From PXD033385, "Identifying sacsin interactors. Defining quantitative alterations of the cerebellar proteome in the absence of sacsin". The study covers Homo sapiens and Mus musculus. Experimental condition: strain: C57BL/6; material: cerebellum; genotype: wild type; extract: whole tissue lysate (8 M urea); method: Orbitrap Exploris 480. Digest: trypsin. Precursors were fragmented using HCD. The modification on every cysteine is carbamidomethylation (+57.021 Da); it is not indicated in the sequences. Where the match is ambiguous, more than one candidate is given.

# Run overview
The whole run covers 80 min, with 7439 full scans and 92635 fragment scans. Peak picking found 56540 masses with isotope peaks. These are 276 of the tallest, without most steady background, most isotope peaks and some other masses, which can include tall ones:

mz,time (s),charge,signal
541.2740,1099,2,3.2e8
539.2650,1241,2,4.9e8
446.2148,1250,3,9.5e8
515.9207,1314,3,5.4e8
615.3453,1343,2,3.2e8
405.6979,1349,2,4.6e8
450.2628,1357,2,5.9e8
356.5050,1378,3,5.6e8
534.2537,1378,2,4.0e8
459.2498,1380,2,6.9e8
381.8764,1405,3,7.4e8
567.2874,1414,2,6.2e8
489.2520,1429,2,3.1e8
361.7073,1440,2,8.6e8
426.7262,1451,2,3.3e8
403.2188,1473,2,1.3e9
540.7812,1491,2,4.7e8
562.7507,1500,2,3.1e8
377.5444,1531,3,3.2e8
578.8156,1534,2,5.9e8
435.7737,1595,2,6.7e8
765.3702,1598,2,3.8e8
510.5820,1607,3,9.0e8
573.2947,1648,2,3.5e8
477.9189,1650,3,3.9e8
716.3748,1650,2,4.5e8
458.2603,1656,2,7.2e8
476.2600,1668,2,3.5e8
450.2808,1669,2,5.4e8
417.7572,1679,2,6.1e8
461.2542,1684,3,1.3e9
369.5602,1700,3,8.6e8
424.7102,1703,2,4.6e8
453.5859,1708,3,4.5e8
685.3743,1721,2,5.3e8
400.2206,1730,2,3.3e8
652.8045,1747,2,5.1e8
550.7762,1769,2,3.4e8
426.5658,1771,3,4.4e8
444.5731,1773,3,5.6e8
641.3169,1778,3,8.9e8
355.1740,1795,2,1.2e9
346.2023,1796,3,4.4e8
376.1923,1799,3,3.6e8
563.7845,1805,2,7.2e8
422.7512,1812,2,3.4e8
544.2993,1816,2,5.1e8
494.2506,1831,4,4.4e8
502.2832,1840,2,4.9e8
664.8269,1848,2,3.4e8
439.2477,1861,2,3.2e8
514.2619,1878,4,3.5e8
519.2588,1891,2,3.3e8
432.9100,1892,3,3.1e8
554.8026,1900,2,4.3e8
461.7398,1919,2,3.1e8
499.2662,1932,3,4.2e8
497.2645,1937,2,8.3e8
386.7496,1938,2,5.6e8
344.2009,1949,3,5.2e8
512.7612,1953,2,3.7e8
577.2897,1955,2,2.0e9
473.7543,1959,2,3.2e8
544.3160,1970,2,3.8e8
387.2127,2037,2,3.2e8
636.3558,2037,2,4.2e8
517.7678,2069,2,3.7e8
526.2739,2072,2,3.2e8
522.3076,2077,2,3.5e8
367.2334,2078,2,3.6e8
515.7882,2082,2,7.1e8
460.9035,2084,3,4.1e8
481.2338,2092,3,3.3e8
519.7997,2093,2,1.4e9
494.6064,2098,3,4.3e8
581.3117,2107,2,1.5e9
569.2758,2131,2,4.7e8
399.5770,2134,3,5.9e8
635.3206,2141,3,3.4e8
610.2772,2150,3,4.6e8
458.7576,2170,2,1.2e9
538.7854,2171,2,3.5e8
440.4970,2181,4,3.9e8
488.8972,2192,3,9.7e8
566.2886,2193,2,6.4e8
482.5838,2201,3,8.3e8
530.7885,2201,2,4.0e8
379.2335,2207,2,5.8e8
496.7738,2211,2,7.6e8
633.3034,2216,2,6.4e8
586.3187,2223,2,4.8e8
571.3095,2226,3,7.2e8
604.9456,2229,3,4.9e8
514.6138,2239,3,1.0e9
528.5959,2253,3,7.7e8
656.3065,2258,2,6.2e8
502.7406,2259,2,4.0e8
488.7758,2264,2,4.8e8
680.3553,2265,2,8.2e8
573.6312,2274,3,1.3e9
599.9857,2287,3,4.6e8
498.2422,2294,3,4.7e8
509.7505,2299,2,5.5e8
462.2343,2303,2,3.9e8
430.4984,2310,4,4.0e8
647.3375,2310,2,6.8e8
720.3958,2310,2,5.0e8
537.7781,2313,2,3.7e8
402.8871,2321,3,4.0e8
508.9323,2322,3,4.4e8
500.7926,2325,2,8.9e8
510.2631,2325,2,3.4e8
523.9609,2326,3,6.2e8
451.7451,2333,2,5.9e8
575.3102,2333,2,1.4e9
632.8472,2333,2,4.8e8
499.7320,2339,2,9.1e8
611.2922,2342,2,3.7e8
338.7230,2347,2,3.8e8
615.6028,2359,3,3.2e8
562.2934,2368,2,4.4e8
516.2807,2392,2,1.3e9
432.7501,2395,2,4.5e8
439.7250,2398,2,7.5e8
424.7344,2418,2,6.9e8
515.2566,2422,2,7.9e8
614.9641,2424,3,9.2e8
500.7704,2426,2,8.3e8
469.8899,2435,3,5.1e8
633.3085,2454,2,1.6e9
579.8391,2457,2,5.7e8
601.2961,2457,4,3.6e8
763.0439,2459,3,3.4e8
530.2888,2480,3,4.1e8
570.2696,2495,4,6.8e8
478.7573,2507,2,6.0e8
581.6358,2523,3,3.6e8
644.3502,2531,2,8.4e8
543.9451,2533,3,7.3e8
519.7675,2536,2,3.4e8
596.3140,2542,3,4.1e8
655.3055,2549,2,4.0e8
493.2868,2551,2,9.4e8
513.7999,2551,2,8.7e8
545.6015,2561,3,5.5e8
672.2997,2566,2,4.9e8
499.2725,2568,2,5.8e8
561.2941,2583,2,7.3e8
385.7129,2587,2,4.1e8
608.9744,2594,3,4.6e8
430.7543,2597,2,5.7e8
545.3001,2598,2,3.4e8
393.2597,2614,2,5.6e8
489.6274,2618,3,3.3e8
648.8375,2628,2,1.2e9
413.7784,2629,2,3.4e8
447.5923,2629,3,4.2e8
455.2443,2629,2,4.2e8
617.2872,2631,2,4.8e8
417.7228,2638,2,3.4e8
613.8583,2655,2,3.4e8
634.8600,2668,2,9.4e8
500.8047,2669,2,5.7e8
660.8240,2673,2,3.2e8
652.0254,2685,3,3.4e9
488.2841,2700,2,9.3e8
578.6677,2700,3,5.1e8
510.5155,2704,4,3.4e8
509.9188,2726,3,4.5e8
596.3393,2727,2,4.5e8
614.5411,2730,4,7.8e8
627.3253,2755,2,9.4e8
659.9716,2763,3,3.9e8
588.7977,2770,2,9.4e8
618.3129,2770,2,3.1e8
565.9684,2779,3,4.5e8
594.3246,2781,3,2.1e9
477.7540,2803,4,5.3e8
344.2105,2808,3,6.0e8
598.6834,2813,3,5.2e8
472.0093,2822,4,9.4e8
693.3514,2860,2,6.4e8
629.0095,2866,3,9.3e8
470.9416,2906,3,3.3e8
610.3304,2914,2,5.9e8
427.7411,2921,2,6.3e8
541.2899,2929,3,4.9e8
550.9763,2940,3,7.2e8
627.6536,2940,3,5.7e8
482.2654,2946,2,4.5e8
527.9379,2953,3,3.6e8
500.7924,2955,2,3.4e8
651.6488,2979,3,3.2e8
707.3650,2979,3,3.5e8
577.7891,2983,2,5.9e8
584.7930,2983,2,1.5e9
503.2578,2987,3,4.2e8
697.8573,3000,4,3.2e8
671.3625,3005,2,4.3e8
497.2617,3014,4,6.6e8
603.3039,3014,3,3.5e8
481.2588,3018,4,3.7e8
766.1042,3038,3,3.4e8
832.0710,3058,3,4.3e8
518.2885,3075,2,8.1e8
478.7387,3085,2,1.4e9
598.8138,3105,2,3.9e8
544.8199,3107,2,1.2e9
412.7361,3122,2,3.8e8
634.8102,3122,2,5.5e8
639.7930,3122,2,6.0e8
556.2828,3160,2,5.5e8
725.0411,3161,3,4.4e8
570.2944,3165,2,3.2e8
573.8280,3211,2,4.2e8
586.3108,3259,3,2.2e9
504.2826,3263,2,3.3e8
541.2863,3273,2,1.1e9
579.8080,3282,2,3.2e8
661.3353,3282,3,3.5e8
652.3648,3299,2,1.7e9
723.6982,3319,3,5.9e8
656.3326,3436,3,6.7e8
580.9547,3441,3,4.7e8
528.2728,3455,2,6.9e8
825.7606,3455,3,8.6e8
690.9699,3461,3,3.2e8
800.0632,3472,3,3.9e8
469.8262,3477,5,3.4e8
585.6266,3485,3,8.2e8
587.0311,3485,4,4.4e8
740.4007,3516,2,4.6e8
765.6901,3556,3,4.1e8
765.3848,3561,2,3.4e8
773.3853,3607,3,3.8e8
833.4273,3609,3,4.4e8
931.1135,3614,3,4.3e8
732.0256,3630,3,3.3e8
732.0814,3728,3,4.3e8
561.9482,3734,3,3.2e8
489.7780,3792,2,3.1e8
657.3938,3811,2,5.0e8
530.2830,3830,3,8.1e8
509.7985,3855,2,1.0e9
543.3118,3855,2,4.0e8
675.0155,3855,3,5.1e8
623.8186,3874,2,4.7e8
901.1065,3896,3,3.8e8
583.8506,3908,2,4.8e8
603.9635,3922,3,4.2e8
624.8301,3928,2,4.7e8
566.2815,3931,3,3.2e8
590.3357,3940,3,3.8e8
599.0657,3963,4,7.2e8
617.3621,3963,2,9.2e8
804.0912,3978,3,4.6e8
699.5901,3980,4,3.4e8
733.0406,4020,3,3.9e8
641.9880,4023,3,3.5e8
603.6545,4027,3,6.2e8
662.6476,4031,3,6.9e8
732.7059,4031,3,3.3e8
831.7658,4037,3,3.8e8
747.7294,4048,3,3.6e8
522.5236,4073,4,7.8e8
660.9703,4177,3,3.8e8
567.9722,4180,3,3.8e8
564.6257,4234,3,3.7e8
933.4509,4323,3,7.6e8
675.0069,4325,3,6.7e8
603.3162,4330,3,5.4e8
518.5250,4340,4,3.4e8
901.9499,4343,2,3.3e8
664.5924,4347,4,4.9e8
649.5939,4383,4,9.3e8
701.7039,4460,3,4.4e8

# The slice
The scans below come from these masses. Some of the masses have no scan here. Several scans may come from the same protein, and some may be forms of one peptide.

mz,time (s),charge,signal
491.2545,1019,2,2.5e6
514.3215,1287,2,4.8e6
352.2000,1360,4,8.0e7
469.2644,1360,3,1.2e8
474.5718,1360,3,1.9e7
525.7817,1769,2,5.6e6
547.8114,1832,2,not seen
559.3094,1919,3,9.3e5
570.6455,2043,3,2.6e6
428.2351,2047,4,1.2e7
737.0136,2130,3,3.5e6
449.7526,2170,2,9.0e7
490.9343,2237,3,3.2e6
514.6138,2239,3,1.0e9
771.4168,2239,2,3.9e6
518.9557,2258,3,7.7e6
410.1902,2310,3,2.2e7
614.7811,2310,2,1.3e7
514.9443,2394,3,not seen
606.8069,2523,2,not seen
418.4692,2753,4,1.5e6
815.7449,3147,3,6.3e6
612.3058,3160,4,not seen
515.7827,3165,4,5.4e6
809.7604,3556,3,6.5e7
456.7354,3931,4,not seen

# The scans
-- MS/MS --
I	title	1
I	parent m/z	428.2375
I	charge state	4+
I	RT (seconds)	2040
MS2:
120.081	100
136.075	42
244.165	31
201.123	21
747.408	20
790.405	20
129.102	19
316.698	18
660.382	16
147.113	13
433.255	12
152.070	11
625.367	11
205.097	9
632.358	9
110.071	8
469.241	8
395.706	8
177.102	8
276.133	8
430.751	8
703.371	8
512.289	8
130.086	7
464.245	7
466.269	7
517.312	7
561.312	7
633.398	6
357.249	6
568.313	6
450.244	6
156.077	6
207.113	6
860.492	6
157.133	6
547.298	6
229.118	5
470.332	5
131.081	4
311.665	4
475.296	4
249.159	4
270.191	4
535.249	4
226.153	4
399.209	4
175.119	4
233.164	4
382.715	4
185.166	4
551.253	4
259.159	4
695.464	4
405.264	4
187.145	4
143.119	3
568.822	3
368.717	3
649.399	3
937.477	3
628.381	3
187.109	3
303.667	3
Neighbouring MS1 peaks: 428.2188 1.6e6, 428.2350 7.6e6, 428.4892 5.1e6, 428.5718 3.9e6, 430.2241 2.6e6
ID: LYRQVLFSADDRVK
Probability correct: 99%
Protein: Fructose-bisphosphate aldolase C (Aldoc, P05063)
What each peak is: y1+ at 147.113 | y4+ at 517.312 | y4++ at 259.159 | y6+ at 703.371 | y7+ at 790.405 | y7++ at 395.706 | y8+ at 937.477 | y8++ at 469.241 | b3+ at 433.255 | b4+ at 561.312 | b5+ at 660.382 | y1-H2O+ at 129.102 | y1-NH3+ at 130.086 | a2+ at 249.159 | a3+ at 405.264 | internal YRQV at 547.298 | Imm-F at 120.081 | Imm-Y at 136.075

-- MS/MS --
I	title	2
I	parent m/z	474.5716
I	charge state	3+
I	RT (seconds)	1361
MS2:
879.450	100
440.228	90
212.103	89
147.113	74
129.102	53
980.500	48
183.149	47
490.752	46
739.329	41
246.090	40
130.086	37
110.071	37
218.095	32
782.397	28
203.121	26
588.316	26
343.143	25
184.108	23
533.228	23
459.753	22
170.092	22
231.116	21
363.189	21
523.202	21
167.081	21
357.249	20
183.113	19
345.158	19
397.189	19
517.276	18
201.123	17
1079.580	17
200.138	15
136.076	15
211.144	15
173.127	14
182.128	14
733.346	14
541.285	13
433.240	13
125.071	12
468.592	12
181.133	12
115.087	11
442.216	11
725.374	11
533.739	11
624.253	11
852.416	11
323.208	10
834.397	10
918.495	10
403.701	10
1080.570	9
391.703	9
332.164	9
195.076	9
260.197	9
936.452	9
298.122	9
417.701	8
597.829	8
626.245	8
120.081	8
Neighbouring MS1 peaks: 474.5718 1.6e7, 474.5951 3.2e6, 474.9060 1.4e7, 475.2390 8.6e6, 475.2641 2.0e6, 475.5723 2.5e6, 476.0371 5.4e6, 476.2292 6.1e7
ID: PNMVTPGHACPIK
Probability correct: 99%
Protein: Fructose-bisphosphate aldolase C (Aldoc, P05063)
What each peak is: y1+ at 147.113 | y2+ at 260.197 | y3+ at 357.249 | y4+ at 517.276 | y5+ at 588.316 | y6+ at 725.374 | y6++ at 363.189 | y7+ at 782.397 | y7++ at 391.703 | y8+ at 879.450 | y8++ at 440.228 | y9+ at 980.500 | y9++ at 490.752 | b2+ at 212.103 | b3+ at 343.143 | b4+ at 442.216 | b8+ at 834.397 | b8++ at 417.701 | b10++ at 533.228 | y1-H2O+ at 129.102 | y1-NH3+ at 130.086 | b2-NH3+ at 195.076 | a2+ at 184.108 | internal VT-CO at 173.127 | internal VT-H2O at 183.113 | internal PI-CO at 183.149 | internal VT at 201.123 | internal MV-CO at 203.121 | internal PI at 211.144 | internal NM-CO at 218.095 | internal MV at 231.116 | internal NM at 246.090 | internal MVT at 332.164 | internal NMV at 345.158 | Imm-H at 110.071

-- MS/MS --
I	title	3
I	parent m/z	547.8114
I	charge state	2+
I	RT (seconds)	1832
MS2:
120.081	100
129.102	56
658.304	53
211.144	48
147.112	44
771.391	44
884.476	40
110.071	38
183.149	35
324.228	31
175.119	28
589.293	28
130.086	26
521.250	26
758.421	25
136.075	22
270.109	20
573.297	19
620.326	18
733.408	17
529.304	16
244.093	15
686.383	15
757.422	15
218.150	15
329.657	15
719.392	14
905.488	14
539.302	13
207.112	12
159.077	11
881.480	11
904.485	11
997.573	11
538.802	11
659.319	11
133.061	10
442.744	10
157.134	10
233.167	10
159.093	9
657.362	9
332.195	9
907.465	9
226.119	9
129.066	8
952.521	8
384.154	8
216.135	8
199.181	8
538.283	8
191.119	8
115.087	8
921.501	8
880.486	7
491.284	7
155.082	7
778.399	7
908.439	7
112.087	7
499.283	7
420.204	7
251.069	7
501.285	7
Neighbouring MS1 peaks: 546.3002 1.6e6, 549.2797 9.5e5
ID: PLLLHTGMGR
Probability correct: 99%
Protein: NIF3-like protein 1 (Nif3l1, Q9EQ80)
What each peak is: y1+ at 175.119 | y4+ at 420.204 | y5+ at 521.250 | y6+ at 658.304 | y6++ at 329.657 | y7+ at 771.391 | y8+ at 884.476 | y8++ at 442.744 | y9++ at 499.283 | b2+ at 211.144 | b3+ at 324.228 | a2+ at 183.149 | p-H2O++ at 538.802 | p-NH3++ at 539.302 | Imm-H at 110.071 | Imm-R-NH3 at 112.087

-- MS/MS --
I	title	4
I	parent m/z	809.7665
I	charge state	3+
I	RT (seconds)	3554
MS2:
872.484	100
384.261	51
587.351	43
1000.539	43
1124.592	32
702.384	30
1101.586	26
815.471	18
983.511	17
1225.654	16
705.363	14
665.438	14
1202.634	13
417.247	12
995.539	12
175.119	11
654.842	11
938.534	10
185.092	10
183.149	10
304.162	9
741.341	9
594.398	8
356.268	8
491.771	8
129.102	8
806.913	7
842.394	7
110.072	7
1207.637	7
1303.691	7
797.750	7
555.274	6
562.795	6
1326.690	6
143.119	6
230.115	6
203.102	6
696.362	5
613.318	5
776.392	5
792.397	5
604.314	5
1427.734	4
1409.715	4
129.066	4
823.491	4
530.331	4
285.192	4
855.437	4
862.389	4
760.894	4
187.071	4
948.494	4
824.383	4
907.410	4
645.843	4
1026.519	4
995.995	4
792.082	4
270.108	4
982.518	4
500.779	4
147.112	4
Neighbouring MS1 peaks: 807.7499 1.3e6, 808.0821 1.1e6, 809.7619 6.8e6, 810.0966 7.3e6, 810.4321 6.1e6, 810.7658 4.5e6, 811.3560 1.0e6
ID: KGVVPLAGTDGETTTQGLDGLLER
Probability correct: 90%
Protein: Fructose-bisphosphate aldolase C (Aldoc, P05063)
What each peak is: y1+ at 175.119 | y2+ at 304.162 | y3+ at 417.247 | y4+ at 530.331 | y5+ at 587.351 | y6+ at 702.384 | y7+ at 815.471 | y8+ at 872.484 | y9+ at 1000.539 | y9++ at 500.779 | y10+ at 1101.586 | y11+ at 1202.634 | y12+ at 1303.691 | b3+ at 285.192 | b4+ at 384.261 | b6+ at 594.398 | b7+ at 665.438 | b9+ at 823.491 | b10+ at 938.534 | b11+ at 995.539 | b12+ at 1124.592 | b12++ at 562.795 | b13+ at 1225.654 | b13++ at 613.318 | b14+ at 1326.690 | b15+ at 1427.734 | b17++ at 806.913 | y9-H2O+ at 982.518 | y9-NH3+ at 983.511 | y9-H2O++ at 491.771 | b13-H2O+ at 1207.637 | b13-H2O++ at 604.314 | b14-H2O++ at 654.842 | b15-H2O+ at 1409.715 | b15-H2O++ at 705.363 | a4+ at 356.268 | internal AG at 129.066 | internal TT-H2O at 185.092 | internal GE at 187.071 | internal TT at 203.102 | internal TQ at 230.115 | internal PLAGTD at 555.274

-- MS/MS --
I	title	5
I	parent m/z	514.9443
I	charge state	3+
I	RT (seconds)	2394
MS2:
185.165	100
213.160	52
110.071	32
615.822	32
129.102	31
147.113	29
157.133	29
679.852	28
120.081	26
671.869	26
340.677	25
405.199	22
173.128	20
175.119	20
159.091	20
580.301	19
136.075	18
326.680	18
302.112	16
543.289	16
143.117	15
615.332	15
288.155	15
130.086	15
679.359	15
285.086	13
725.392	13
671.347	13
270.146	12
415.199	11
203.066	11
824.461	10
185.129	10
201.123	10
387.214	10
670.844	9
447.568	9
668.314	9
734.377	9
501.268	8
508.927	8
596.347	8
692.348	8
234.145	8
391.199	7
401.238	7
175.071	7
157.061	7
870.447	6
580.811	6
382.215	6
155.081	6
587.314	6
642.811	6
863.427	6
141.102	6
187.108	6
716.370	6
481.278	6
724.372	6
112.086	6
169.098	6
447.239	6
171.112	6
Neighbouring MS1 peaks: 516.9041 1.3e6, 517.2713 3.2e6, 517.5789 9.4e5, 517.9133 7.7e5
ID: ALQASALN[Deamidated]AWRGQR
Probability correct: 75%
Other candidates: something unlisted - 25%
Protein: Fructose-bisphosphate aldolase C (Aldoc, P05063), if the peptide is right
What each peak is: y1+ at 175.119 | y6++ at 387.214 | y8++ at 501.268 | y10++ at 580.301 | y11++ at 615.822 | y12++ at 679.852 | b2+ at 185.129 | y12-H2O++ at 670.844 | a2+ at 157.133 | Imm-R-NH3 at 112.086 | Imm-W at 159.091 | y12-H2O++ isotope at 671.347

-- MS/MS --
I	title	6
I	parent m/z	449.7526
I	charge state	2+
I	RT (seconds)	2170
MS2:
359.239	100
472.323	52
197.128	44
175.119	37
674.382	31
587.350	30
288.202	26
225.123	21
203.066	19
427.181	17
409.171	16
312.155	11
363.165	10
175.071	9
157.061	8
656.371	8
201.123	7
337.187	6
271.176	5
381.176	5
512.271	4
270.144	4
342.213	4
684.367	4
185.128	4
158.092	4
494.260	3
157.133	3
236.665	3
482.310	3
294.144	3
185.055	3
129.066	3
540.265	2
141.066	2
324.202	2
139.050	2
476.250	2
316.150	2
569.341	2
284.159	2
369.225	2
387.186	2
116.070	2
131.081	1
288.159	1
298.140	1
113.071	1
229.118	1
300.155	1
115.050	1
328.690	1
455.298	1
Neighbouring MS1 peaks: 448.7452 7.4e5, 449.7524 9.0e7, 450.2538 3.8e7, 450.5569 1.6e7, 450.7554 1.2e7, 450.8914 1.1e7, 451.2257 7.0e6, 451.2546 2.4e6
ID: E[Dehydrated]LSDIALR
Probability correct: 80%
Other candidates: ELS[Dehydrated]DIALR - 5%; something unlisted - 15%
Localization is not certain.
Protein: Fructose-bisphosphate aldolase C (Aldoc, P05063)
What each peak is for the first candidate: y1+ at 175.119 | y2+ at 288.202 | y3+ at 359.239 | y4+ at 472.323 | y4++ at 236.665 | y5+ at 587.350 | y6+ at 674.382 | b2+ at 225.123 | b3+ at 312.155 | b4+ at 427.181 | b5+ at 540.265 | y1-NH3+ at 158.092 | y2-NH3+ at 271.176 | y3-NH3+ at 342.213 | y4-NH3+ at 455.298 | y5-H2O+ at 569.341 | y6-H2O+ at 656.371 | y6-H2O++ at 328.690 | b3-H2O+ at 294.144 | b4-H2O+ at 409.171 | a2+ at 197.128 | a3+ at 284.159 | a5+ at 512.271 | internal IA-CO at 157.133 | internal SD-CO at 175.071 | internal SD-H2O at 185.055 | internal IA at 185.128 | internal LS at 201.123 | internal SD at 203.066 | internal DI at 229.118 | internal LSD-H2O at 298.140 | internal DIA at 300.155 | internal LSD at 316.150 | internal SDIA at 387.186

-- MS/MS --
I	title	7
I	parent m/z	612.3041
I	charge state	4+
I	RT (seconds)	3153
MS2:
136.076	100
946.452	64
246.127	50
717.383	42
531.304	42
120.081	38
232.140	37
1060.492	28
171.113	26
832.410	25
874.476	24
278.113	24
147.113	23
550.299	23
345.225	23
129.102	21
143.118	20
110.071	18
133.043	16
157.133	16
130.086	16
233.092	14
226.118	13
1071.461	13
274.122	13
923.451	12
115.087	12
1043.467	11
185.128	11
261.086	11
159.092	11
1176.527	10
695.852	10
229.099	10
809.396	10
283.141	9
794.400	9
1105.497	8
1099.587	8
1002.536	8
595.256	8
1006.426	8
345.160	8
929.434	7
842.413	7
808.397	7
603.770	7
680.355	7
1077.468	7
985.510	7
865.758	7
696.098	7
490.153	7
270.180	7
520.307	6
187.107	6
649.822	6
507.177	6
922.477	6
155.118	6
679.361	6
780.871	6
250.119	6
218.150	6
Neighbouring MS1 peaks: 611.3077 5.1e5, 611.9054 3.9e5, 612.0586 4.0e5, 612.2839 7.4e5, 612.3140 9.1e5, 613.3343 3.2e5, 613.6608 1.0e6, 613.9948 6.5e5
ID: VAVYSPHTAYDAAPQGVNSWLAK as its M+1 isotope
Probability correct: 90%
Protein: NIF3-like protein 1 (Nif3l1, Q9EQ80)
What each peak is: y1+ at 147.113 | y2+ at 218.150 | y8+ at 874.476 | y9+ at 1002.536 | y10+ at 1099.587 | y10++ at 550.299 | b2+ at 171.113 | b3+ at 270.180 | y1-H2O+ at 129.102 | y1-NH3+ at 130.086 | y9-NH3+ at 985.510 | a2+ at 143.118 | internal PQG at 283.141 | Imm-H at 110.071 | Imm-Y at 136.076 | Imm-W at 159.092

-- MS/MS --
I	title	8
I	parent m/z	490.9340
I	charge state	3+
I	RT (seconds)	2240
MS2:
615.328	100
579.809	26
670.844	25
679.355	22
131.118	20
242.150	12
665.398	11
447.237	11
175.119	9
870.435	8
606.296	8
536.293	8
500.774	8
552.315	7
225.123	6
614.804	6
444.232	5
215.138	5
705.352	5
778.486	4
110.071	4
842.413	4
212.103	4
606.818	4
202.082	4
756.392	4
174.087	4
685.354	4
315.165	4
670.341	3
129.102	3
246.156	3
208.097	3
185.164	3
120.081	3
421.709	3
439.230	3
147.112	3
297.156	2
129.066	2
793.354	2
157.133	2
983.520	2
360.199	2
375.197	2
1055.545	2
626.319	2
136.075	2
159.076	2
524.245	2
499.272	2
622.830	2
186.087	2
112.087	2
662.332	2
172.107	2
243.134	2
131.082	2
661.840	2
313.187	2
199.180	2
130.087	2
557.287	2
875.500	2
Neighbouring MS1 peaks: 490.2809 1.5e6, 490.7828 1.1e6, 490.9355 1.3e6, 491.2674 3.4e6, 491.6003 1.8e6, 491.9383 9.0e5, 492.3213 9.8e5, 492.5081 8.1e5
ID: LQASALNAWRGQR
Probability correct: 99%
Protein: Fructose-bisphosphate aldolase C (Aldoc, P05063)
What each peak is: y1+ at 175.119 | y3+ at 360.199 | y7++ at 444.232 | y8++ at 500.774 | y9++ at 536.293 | y10++ at 579.809 | y11++ at 615.328 | y12++ at 679.355 | b2+ at 242.150 | b3+ at 313.187 | y4-NH3+ at 499.272 | y5-NH3+ at 685.354 | y6-NH3+ at 756.392 | y7-NH3+ at 870.435 | y8-NH3+ at 983.520 | y11-NH3++ at 606.818 | y12-NH3++ at 670.844 | b2-NH3+ at 225.123 | internal AS-CO at 131.082 | internal AS at 159.076 | internal NA at 186.087 | Imm-R-NH3 at 112.087

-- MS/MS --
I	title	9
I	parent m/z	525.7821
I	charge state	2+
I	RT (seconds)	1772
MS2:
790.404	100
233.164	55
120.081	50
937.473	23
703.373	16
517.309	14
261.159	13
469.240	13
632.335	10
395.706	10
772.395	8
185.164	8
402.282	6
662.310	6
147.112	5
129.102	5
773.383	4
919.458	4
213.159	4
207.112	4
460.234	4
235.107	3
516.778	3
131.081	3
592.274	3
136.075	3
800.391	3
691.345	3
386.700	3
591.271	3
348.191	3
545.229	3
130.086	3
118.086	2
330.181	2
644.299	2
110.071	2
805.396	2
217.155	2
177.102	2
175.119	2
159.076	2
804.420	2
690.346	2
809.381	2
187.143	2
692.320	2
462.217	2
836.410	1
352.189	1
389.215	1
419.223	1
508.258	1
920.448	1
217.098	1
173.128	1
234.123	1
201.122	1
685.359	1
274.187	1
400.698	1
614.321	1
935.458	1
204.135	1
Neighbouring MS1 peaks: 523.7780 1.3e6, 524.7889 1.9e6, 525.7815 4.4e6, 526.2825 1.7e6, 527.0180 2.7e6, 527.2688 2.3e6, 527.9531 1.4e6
Relative to scan 1, the neutral mass is about 659.37 Da lighter. Recurring here: scan 1's y1+, y4+, y6+, y7+, y7++, y8+ and y8++.
ID: LFSADDRVK
Probability correct: 99%
Protein: Fructose-bisphosphate aldolase C (Aldoc, P05063)
What each peak is: y1+ at 147.112 | y3+ at 402.282 | y4+ at 517.309 | y5+ at 632.335 | y6+ at 703.373 | y6++ at 352.189 | y7+ at 790.404 | y7++ at 395.706 | y8+ at 937.473 | y8++ at 469.240 | b2+ at 261.159 | b3+ at 348.191 | y1-H2O+ at 129.102 | y1-NH3+ at 130.086 | y5-H2O+ at 614.321 | y6-H2O+ at 685.359 | y7-H2O+ at 772.395 | y7-NH3+ at 773.383 | y7-H2O++ at 386.700 | y8-H2O+ at 919.458 | y8-NH3+ at 920.448 | y8-H2O++ at 460.234 | b3-H2O+ at 330.181 | a2+ at 233.164 | p-H2O++ at 516.778 | internal SA-CO at 131.081 | internal SA at 159.076 | internal FS-CO at 207.112 | internal FS-H2O at 217.098 | internal FS at 235.107 | Imm-F at 120.081

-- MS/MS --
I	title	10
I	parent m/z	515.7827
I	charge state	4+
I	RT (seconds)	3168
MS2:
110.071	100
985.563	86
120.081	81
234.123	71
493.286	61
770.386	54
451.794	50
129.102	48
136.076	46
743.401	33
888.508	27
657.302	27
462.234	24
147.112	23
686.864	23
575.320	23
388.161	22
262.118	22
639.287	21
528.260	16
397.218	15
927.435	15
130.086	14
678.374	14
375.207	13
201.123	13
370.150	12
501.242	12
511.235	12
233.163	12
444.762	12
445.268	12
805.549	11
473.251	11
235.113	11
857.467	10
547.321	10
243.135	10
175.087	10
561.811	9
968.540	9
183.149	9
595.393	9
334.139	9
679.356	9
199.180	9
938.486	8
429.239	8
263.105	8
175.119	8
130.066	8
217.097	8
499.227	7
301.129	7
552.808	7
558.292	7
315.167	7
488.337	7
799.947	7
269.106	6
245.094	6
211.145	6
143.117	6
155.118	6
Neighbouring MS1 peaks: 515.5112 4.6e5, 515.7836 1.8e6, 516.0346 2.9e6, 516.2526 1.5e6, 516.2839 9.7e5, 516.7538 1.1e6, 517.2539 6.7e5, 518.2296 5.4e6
ID: KADFILSYHPPIFRPMK
Probability correct: 99%
Protein: NIF3-like protein 1 (Nif3l1, Q9EQ80)
What each peak is: y1+ at 147.112 | y3+ at 375.207 | y5+ at 678.374 | y7+ at 888.508 | y7++ at 444.762 | y8+ at 985.563 | y8++ at 493.286 | y9++ at 561.811 | y10+++ at 429.239 | y11++ at 686.864 | y12++ at 743.401 | y13++ at 799.947 | b3+ at 315.167 | b4+ at 462.234 | b5+ at 575.320 | b8+ at 938.486 | y1-H2O+ at 129.102 | y1-NH3+ at 130.086 | y8-NH3+ at 968.540 | b5-NH3+ at 558.292 | a5+ at 547.321 | internal PI-CO at 183.149 | internal LS at 201.123 | internal PI at 211.145 | internal YH at 301.129 | internal ADF at 334.139 | internal SYH-H2O at 370.150 | internal SYH at 388.161 | internal LSYH at 501.242 | Imm-H at 110.071 | Imm-F at 120.081 | Imm-Y at 136.076 | y7++ isotope at 445.268
Another precursor seems to contribute: NFLEMHQL/2 at m/z 516.25, with b2+ at 262.118 | y3+ at 397.218 | y4+ at 528.260 | y5+ at 657.302 | y6+ at 770.386

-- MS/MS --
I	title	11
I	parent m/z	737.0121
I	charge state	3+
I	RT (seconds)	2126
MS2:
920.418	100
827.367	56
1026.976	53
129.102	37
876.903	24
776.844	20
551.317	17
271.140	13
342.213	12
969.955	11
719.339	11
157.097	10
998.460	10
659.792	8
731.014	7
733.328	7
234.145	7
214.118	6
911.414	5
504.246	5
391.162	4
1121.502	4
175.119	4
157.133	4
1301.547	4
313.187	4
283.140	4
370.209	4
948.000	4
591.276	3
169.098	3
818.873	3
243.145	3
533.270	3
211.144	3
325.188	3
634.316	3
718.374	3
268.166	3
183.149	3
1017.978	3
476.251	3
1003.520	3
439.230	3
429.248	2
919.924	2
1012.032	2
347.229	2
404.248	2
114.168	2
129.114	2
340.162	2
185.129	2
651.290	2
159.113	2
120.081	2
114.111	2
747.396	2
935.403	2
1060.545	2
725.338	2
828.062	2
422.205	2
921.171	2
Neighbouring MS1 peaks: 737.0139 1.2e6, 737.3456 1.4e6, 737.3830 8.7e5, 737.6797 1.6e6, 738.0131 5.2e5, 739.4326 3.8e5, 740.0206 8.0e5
ID: GVGGVSVTSFPARCDGEEQTR
Probability correct: 99%
Protein: NIF3-like protein 1 (Nif3l1, Q9EQ80)
What each peak is: y1+ at 175.119 | y4+ at 533.270 | y6+ at 719.339 | y11++ at 659.792 | y12++ at 733.328 | y13++ at 776.844 | y14++ at 827.367 | y15++ at 876.903 | y16++ at 920.418 | y17++ at 969.955 | y18++ at 998.460 | y19++ at 1026.976 | b2+ at 157.097 | b3+ at 214.118 | b4+ at 271.140 | b5+ at 370.209 | y11-NH3+ at 1301.547 | y11-NH3++ at 651.290 | y16-H2O++ at 911.414 | b6-H2O+ at 439.230 | a2+ at 129.102 | a4+ at 243.145 | a5+ at 342.213 | p-H2O+++ at 731.014 | internal PA at 169.098 | internal VGGV at 313.187 | Imm-F at 120.081 | Imm-R at 129.114

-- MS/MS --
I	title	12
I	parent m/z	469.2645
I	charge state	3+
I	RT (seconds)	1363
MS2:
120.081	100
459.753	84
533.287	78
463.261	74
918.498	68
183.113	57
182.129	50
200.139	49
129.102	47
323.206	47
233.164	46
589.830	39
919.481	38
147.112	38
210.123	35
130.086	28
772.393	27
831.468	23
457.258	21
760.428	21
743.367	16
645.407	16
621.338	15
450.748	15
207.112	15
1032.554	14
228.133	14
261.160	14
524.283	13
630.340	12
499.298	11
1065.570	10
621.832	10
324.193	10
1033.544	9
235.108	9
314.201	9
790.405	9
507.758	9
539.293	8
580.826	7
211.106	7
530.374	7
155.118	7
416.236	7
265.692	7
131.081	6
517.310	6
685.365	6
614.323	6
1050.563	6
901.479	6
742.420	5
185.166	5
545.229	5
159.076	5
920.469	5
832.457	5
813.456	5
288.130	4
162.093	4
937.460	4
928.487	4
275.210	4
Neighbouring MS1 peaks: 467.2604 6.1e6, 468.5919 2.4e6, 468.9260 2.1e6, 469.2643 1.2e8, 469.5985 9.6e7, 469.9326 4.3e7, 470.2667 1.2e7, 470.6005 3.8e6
ID: QVLFSADDRVKK
Probability correct: 99%
Protein: Fructose-bisphosphate aldolase C (Aldoc, P05063)
What each peak is: y1+ at 147.112 | y2+ at 275.210 | y4+ at 530.374 | y4++ at 265.692 | y5+ at 645.407 | y5++ at 323.206 | y6+ at 760.428 | y7+ at 831.468 | y7++ at 416.236 | y8+ at 918.498 | y8++ at 459.753 | y9+ at 1065.570 | y9++ at 533.287 | y10++ at 589.830 | b2+ at 228.133 | b11++ at 630.340 | y1-H2O+ at 129.102 | y1-NH3+ at 130.086 | y5-H2O++ at 314.201 | y6-H2O+ at 742.420 | y7-H2O+ at 813.456 | y8-NH3+ at 901.479 | y8-H2O++ at 450.748 | y9-H2O++ at 524.283 | y10-H2O++ at 580.826 | b2-H2O+ at 210.123 | b2-NH3+ at 211.106 | b3-NH3+ at 324.193 | b7-H2O+ at 743.367 | b9-H2O++ at 507.758 | b11-H2O++ at 621.338 | b11-NH3++ at 621.832 | a2+ at 200.139 | p-H2O+++ at 463.261 | internal SA-CO at 131.081 | internal SA at 159.076 | internal FS-CO at 207.112 | internal LF-CO at 233.164 | internal FS at 235.108 | internal LF at 261.160 | internal DRVK at 499.298 | Imm-F at 120.081

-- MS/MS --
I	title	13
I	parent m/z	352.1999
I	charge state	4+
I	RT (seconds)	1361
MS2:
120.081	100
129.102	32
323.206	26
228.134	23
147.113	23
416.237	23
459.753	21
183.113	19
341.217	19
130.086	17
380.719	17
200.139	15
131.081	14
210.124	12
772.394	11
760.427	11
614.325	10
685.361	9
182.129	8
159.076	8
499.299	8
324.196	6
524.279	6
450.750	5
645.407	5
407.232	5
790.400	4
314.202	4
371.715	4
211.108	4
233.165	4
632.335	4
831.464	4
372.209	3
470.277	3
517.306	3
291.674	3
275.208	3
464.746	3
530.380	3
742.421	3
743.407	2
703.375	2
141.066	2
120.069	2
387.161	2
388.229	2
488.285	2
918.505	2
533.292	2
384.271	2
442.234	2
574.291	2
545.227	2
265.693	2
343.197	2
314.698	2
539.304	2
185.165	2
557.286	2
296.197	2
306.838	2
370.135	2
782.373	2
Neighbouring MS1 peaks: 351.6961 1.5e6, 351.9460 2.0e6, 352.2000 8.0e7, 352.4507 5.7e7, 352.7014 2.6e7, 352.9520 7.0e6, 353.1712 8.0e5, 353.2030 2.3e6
Same neutral mass as scan 12, in a different charge state and at about the same time. Recurring here: scan 12's y5+, y5++, y6+, y7+, y7++, y8+, y8++ and y9++.
ID: QVLFSADDRVKK
Probability correct: 99%
Protein: Fructose-bisphosphate aldolase C (Aldoc, P05063)
What each peak is: y1+ at 147.113 | y2+ at 275.208 | y4+ at 530.380 | y4++ at 265.693 | y5+ at 645.407 | y5++ at 323.206 | y6+ at 760.427 | y6++ at 380.719 | y7+ at 831.464 | y7++ at 416.237 | y8+ at 918.505 | y8++ at 459.753 | y8+++ at 306.838 | y9++ at 533.292 | b2+ at 228.134 | b3+ at 341.217 | b4+ at 488.285 | y1-H2O+ at 129.102 | y1-NH3+ at 130.086 | y5-H2O++ at 314.202 | y5-NH3++ at 314.698 | y6-H2O+ at 742.421 | y6-NH3+ at 743.407 | y6-H2O++ at 371.715 | y6-NH3++ at 372.209 | y7-H2O++ at 407.232 | y8-H2O++ at 450.750 | y9-H2O++ at 524.279 | b2-H2O+ at 210.124 | b2-NH3+ at 211.108 | b3-NH3+ at 324.196 | b4-H2O+ at 470.277 | b10-H2O++ at 557.286 | a2+ at 200.139 | internal SA-CO at 131.081 | internal SA-H2O at 141.066 | internal SA at 159.076 | internal RVK at 384.271 | internal DDR at 387.161 | internal DRVK at 499.299 | Imm-F at 120.081

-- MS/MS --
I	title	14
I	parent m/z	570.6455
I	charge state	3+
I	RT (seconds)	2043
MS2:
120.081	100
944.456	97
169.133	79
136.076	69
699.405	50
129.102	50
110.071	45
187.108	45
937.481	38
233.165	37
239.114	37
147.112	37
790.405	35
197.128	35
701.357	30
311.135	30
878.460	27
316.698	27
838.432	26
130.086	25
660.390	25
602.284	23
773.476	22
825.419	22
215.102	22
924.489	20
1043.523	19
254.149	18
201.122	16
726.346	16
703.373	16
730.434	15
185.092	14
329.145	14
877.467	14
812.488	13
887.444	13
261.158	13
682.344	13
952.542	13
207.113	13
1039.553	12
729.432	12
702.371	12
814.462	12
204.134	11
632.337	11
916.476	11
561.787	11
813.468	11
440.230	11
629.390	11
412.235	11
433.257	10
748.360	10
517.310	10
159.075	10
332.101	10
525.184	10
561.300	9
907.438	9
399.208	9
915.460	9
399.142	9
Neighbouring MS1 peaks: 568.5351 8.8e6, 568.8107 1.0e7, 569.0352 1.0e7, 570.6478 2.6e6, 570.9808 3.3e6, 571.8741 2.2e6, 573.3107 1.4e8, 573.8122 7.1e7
Same neutral mass as scan 1, at another charge and at about the same time. Shared peaks include that scan's b3+, b5+, y1+, y4+, y6+, y7+ and y8+.
ID: LYRQVLFSADDRVK
Probability correct: 90%
Protein: Fructose-bisphosphate aldolase C (Aldoc, P05063)
What each peak is: y1+ at 147.112 | y4+ at 517.310 | y5+ at 632.337 | y6+ at 703.373 | y7+ at 790.405 | y8+ at 937.481 | b3+ at 433.257 | b5+ at 660.390 | b6+ at 773.476 | y1-H2O+ at 129.102 | y1-NH3+ at 130.086 | Imm-F at 120.081 | Imm-Y at 136.076

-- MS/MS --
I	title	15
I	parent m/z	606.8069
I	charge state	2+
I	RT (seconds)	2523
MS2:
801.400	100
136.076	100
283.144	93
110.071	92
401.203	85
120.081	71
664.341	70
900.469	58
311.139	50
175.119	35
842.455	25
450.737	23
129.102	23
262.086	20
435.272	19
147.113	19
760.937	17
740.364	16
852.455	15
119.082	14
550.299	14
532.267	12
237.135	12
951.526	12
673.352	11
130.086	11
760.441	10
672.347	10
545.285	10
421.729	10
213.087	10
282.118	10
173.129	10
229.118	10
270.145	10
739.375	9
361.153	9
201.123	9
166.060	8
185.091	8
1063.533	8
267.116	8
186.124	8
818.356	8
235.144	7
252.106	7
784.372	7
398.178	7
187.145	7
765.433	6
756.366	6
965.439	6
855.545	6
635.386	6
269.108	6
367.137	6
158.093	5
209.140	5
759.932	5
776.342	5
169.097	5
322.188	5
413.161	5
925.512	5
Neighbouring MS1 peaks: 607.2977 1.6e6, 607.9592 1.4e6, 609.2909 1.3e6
ID: TCVILDLHNQ
Probability correct: 90%
Protein: Isoform 3 of Aspartyl/asparaginyl beta-hydroxylase (Asph, Q8BSY0-3) (or a close relative)
What each peak is: y3+ at 398.178 | y6+ at 739.375 | y7+ at 852.455 | y8+ at 951.526 | b2+ at 262.086 | b3+ at 361.153 | Imm-H at 110.071

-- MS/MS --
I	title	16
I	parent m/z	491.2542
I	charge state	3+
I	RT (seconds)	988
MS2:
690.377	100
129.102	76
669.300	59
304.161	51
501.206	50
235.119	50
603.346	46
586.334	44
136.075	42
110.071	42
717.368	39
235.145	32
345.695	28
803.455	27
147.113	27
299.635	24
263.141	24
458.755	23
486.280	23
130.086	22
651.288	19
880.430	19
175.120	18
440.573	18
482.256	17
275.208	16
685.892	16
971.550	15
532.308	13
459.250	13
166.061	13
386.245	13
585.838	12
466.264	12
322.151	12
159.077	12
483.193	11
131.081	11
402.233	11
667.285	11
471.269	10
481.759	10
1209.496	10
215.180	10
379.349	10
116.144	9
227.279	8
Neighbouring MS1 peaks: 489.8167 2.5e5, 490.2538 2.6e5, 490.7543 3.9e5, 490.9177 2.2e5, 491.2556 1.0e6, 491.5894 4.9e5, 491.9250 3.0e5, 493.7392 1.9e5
ID: unassigned

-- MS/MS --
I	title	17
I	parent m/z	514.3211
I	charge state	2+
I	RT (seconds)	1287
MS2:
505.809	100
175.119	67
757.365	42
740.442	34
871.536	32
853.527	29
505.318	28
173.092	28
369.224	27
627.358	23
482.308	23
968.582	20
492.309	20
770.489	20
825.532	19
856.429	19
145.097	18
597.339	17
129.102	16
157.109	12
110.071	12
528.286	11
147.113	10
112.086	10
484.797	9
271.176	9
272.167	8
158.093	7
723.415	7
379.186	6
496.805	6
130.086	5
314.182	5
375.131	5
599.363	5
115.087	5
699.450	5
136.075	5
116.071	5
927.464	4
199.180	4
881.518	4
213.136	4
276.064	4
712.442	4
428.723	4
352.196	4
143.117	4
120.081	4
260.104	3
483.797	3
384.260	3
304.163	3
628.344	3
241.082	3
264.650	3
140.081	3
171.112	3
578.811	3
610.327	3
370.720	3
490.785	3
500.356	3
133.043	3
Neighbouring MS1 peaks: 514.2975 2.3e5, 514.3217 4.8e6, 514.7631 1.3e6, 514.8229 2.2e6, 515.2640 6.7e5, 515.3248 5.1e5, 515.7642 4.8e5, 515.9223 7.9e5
ID: RTAAQVLIR
Probability correct: 99%
Protein: aldose reductase (Akr1b10, Q8BIV6)
What each peak is: y1+ at 175.119 | y4+ at 500.356 | y6+ at 699.450 | y7+ at 770.489 | y8+ at 871.536 | b5+ at 528.286 | b5++ at 264.650 | b6+ at 627.358 | b6++ at 314.182 | b7+ at 740.442 | b7++ at 370.720 | b8+ at 853.527 | y1-H2O+ at 157.109 | y1-NH3+ at 158.093 | y2-NH3+ at 271.176 | y3-NH3+ at 384.260 | b6-NH3+ at 610.327 | b7-NH3+ at 723.415 | a6+ at 599.363 | a7+ at 712.442 | a8+ at 825.532 | p-H2O++ at 505.318 | p-NH3++ at 505.809 | Imm-R-NH3 at 112.086
Another precursor seems to contribute: TAVCDIPPR/2 at m/z 514.76, with b2+ at 173.092 | y3+ at 369.224 | y4+ at 482.308 | y5+ at 597.339 | y6+ at 757.365 | y7+ at 856.429

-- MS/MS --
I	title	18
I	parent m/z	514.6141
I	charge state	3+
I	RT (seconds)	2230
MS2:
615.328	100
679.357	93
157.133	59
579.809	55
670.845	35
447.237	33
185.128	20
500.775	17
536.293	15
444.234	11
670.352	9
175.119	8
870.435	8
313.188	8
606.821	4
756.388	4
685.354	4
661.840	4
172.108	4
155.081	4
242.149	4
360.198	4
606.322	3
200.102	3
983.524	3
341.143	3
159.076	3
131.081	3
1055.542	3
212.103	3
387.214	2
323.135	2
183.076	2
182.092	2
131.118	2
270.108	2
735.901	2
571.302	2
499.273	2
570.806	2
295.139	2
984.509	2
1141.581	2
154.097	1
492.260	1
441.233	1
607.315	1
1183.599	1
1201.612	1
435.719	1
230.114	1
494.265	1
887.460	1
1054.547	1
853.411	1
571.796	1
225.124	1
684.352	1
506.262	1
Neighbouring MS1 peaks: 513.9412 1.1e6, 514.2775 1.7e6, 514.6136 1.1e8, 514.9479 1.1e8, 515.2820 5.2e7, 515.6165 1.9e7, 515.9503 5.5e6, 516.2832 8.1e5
Against scan 8, the neutral mass is about 71.04 Da heavier. Recurring here: that scan's y1+, y3+, y7++, y8++, y9++, y10++, y11++ and y12++. Shifted by that mass: scan 8's b2+ to 313.188 (b3+ here).
ID: ALQASALNAWRGQR
Probability correct: 99%
Protein: Fructose-bisphosphate aldolase C (Aldoc, P05063)
What each peak is: y1+ at 175.119 | y3+ at 360.198 | y6++ at 387.214 | y7+ at 887.460 | y7++ at 444.234 | y8++ at 500.775 | y9++ at 536.293 | y10++ at 579.809 | y11++ at 615.328 | y12++ at 679.357 | y13++ at 735.901 | b2+ at 185.128 | b3+ at 313.188 | y4-NH3+ at 499.273 | y5-NH3+ at 685.354 | y6-NH3+ at 756.388 | y7-NH3+ at 870.435 | y7-NH3++ at 435.719 | y8-NH3+ at 983.524 | y8-NH3++ at 492.260 | y9-NH3+ at 1054.547 | y10-NH3+ at 1141.581 | y10-H2O++ at 570.806 | y10-NH3++ at 571.302 | y11-H2O++ at 606.322 | y12-H2O++ at 670.352 | y12-NH3++ at 670.845 | a2+ at 157.133 | internal AS-CO at 131.081 | internal AS at 159.076 | internal QA-CO at 172.108 | internal QA at 200.102 | internal ASA-H2O at 212.103 | internal ASA at 230.114 | internal LQ at 242.149 | y11-H2O++ isotope at 606.821

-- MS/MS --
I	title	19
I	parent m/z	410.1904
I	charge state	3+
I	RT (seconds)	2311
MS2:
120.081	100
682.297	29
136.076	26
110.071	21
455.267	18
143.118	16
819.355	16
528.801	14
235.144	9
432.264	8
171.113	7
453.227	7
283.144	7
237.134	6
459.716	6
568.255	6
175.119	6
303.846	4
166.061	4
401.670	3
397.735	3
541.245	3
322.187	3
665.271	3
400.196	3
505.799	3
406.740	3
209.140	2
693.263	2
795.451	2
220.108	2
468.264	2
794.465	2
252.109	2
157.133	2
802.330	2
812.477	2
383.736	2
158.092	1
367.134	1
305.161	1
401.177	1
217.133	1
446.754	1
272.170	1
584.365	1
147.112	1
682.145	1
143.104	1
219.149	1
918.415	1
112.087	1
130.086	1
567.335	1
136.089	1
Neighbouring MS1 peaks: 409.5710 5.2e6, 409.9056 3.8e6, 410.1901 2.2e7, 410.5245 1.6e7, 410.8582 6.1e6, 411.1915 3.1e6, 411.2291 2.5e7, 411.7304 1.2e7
ID: FYVHNDMFR
Probability correct: 99%
Protein: Ras GTPase-activating protein-binding protein 2 (G3bp2, P97379)
What each peak is: y1+ at 175.119 | y2+ at 322.187 | y3+ at 453.227 | y4+ at 568.255 | y5+ at 682.297 | y6+ at 819.355 | y7+ at 918.415 | y7++ at 459.716 | y8++ at 541.245 | y1-NH3+ at 158.092 | y2-NH3+ at 305.161 | y5-NH3+ at 665.271 | y6-NH3+ at 802.330 | y6-H2O++ at 401.177 | y6-NH3++ at 401.670 | a2+ at 283.144 | internal VH-CO at 209.140 | internal VH at 237.134 | internal HN at 252.109 | internal HND at 367.134 | internal YVH at 400.196 | Imm-H at 110.071 | Imm-R-NH3 at 112.087 | Imm-F at 120.081 | Imm-Y at 136.076

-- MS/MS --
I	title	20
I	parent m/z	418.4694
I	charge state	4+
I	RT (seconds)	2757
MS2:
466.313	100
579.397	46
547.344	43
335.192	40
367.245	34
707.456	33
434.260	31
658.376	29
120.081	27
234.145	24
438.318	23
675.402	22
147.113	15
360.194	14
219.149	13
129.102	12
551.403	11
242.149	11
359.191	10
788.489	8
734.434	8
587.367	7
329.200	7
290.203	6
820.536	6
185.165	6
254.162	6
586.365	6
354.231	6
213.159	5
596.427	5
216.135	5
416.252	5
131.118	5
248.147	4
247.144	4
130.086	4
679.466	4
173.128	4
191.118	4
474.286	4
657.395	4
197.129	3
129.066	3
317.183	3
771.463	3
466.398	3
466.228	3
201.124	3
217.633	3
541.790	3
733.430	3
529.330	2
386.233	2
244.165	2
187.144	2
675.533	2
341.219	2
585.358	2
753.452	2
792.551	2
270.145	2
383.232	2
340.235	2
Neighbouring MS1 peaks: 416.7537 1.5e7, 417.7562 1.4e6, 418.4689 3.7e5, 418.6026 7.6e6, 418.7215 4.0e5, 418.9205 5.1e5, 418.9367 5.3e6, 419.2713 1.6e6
ID: no confident match
Part of the spectrum fits: RPLVLQLVTSK/3 at m/z 418.60, with y1+ at 147.113 | y2+ at 234.145 | b2+ at 254.162 | y3+ at 335.192 | b3+ at 367.245 | y4+ at 434.260 | b4+ at 466.313 | y5+ at 547.344 | b5+ at 579.397 | y6+ at 675.402 | b6+ at 707.456 | y7+ at 788.489 | b7+ at 820.536

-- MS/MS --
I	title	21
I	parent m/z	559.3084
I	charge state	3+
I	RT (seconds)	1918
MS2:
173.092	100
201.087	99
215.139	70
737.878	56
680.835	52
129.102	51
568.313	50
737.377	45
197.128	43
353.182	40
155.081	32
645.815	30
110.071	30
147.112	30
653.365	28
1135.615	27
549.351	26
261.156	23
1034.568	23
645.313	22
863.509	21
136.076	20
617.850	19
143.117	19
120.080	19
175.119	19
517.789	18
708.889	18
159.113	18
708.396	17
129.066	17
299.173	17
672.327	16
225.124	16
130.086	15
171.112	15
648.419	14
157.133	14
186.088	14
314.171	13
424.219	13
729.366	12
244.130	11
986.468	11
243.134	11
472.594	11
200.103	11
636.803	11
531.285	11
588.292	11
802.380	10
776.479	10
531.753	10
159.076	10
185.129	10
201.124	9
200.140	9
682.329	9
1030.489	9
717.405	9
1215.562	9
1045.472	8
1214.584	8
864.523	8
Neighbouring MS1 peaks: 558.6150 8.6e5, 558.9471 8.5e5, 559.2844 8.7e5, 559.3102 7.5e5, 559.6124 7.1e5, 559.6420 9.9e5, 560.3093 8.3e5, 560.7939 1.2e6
ID: EIQAVTGNSQVFVRK
Probability correct: 99%
Protein: Retinol dehydrogenase 11 (Rdh11, Q9QYF1)
What each peak is: y1+ at 147.112 | y4+ at 549.351 | y5+ at 648.419 | y6+ at 776.479 | y7+ at 863.509 | y9+ at 1034.568 | y9++ at 517.789 | y10+ at 1135.615 | y10++ at 568.313 | y11++ at 617.850 | y12++ at 653.365 | y13++ at 717.405 | b2+ at 243.134 | y1-H2O+ at 129.102 | y1-NH3+ at 130.086 | y13-H2O++ at 708.396 | y13-NH3++ at 708.889 | b2-H2O+ at 225.124 | b3-H2O+ at 353.182 | b4-H2O+ at 424.219 | b7-NH3+ at 682.329 | a2+ at 215.139 | internal QAV at 299.173 | Imm-F at 120.080

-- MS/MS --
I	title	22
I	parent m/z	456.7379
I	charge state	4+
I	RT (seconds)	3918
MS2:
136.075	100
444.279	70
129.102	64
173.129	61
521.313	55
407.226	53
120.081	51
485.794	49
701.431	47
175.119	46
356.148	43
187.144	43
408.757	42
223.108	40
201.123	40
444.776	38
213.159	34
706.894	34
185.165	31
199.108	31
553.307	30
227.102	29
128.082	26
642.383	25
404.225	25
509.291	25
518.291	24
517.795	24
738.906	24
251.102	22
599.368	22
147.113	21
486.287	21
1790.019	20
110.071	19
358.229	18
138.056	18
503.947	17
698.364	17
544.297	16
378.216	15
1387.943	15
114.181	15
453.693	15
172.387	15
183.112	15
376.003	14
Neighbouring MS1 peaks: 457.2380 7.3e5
ID: YSPEEIAM[Oxidation]ATVTALRR
Probability correct: 99%
Protein: Fructose-bisphosphate aldolase C (Aldoc, P05063)
What each peak is: y1+ at 175.119 | y6++ at 358.229 | y7++ at 408.757 | y8++ at 444.279 | y9++ at 517.795 | y10++ at 553.307 | y13++ at 738.906 | b2+ at 251.102 | y5-NH3+ at 599.368 | y9-CH4SO++ at 485.794 | y10-CH4SO++ at 521.313 | y10-H2O++ at 544.297 | y13-CH4SO++ at 706.894 | a2+ at 223.108 | internal PEE at 356.148 | Imm-Y at 136.075

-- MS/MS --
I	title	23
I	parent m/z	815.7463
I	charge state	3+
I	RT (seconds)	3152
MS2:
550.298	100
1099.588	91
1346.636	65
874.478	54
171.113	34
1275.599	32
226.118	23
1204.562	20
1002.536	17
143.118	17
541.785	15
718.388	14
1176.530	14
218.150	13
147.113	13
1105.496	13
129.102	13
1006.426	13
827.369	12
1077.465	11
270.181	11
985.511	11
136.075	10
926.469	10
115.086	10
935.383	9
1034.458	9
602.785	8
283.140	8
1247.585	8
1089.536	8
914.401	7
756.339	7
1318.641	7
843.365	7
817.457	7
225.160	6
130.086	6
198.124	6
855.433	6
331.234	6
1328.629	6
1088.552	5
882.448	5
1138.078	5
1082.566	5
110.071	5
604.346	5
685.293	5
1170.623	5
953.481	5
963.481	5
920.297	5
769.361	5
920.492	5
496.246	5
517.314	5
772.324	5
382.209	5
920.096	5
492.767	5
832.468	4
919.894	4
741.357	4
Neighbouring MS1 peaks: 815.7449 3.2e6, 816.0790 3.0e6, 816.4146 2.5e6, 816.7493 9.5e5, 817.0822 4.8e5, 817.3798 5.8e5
ID: VAVYSPHTAYDAAPQGVNSWLAK
Probability correct: 99%
Protein: NIF3-like protein 1 (Nif3l1, Q9EQ80)
What each peak is: y1+ at 147.113 | y2+ at 218.150 | y3+ at 331.234 | y4+ at 517.314 | y5+ at 604.346 | y6+ at 718.388 | y7+ at 817.457 | y8+ at 874.478 | y9+ at 1002.536 | y10+ at 1099.588 | y10++ at 550.298 | y11+ at 1170.623 | y18++ at 963.481 | b2+ at 171.113 | b3+ at 270.181 | b8+ at 855.433 | b9+ at 926.469 | b10+ at 1089.536 | b11+ at 1204.562 | b11++ at 602.785 | b12+ at 1275.599 | b13+ at 1346.636 | y1-H2O+ at 129.102 | y1-NH3+ at 130.086 | y9-NH3+ at 985.511 | y9-H2O++ at 492.767 | y10-NH3+ at 1082.566 | y10-NH3++ at 541.785 | b13-H2O+ at 1328.629 | a2+ at 143.118 | a13+ at 1318.641 | internal PQ-CO at 198.124 | internal PQ at 226.118 | internal PQG at 283.140 | internal PQGV at 382.209 | internal PHTAYD at 685.293 | Imm-H at 110.071 | Imm-Y at 136.075

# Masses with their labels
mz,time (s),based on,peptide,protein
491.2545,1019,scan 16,no label,-
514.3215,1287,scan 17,RTAAQVLIR,Akr1b10
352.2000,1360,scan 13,QVLFSADDRVKK,Aldoc
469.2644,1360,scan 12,QVLFSADDRVKK,Aldoc
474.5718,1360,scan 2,PNMVTPGHACPIK,Aldoc
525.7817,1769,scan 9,LFSADDRVK,Aldoc
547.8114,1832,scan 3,PLLLHTGMGR,Nif3l1
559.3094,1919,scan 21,EIQAVTGNSQVFVRK,Rdh11
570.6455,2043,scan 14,LYRQVLFSADDRVK,Aldoc
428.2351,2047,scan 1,LYRQVLFSADDRVK,Aldoc
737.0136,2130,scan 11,GVGGVSVTSFPARCDGEEQTR,Nif3l1
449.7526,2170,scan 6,E[Dehydrated]LSDIALR (site uncertain),Aldoc
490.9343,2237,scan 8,LQASALNAWRGQR,Aldoc
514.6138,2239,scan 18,ALQASALNAWRGQR,Aldoc
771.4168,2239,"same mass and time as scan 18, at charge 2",ALQASALNAWRGQR,Aldoc
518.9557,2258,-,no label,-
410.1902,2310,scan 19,FYVHNDMFR,G3bp2
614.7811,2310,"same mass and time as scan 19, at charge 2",FYVHNDMFR,G3bp2
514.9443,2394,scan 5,ALQASALN[Deamidated]AWRGQR (uncertain),"Aldoc, if the peptide is right"
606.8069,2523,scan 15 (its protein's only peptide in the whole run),TCVILDLHNQ,Asph (or a close relative) (rests on one peptide)
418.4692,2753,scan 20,no label,-
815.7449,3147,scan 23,VAVYSPHTAYDAAPQGVNSWLAK,Nif3l1
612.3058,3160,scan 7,VAVYSPHTAYDAAPQGVNSWLAK as its M+1 isotope,Nif3l1
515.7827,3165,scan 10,KADFILSYHPPIFRPMK,Nif3l1
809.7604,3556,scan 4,KGVVPLAGTDGETTTQGLDGLLER,Aldoc
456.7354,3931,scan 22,YSPEEIAM[Oxidation]ATVTALRR,Aldoc

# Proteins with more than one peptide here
- Scans 1, 2, 4, 6, 8, 9, 12, 13, 14, 18 and 22: 9 peptides of Fructose-bisphosphate aldolase C (Aldoc, P05063). These scans cover residues 15-22, 58-72, 111-134, 231-259 and 305-318 of its 363 residues. Scan 5 may belong here too.
- Scans 3, 7, 10, 11 and 23: 4 peptides of NIF3-like protein 1 (Nif3l1, Q9EQ80). These scans cover residues 84-100, 120-142, 187-207 and 242-251 of its 376 residues.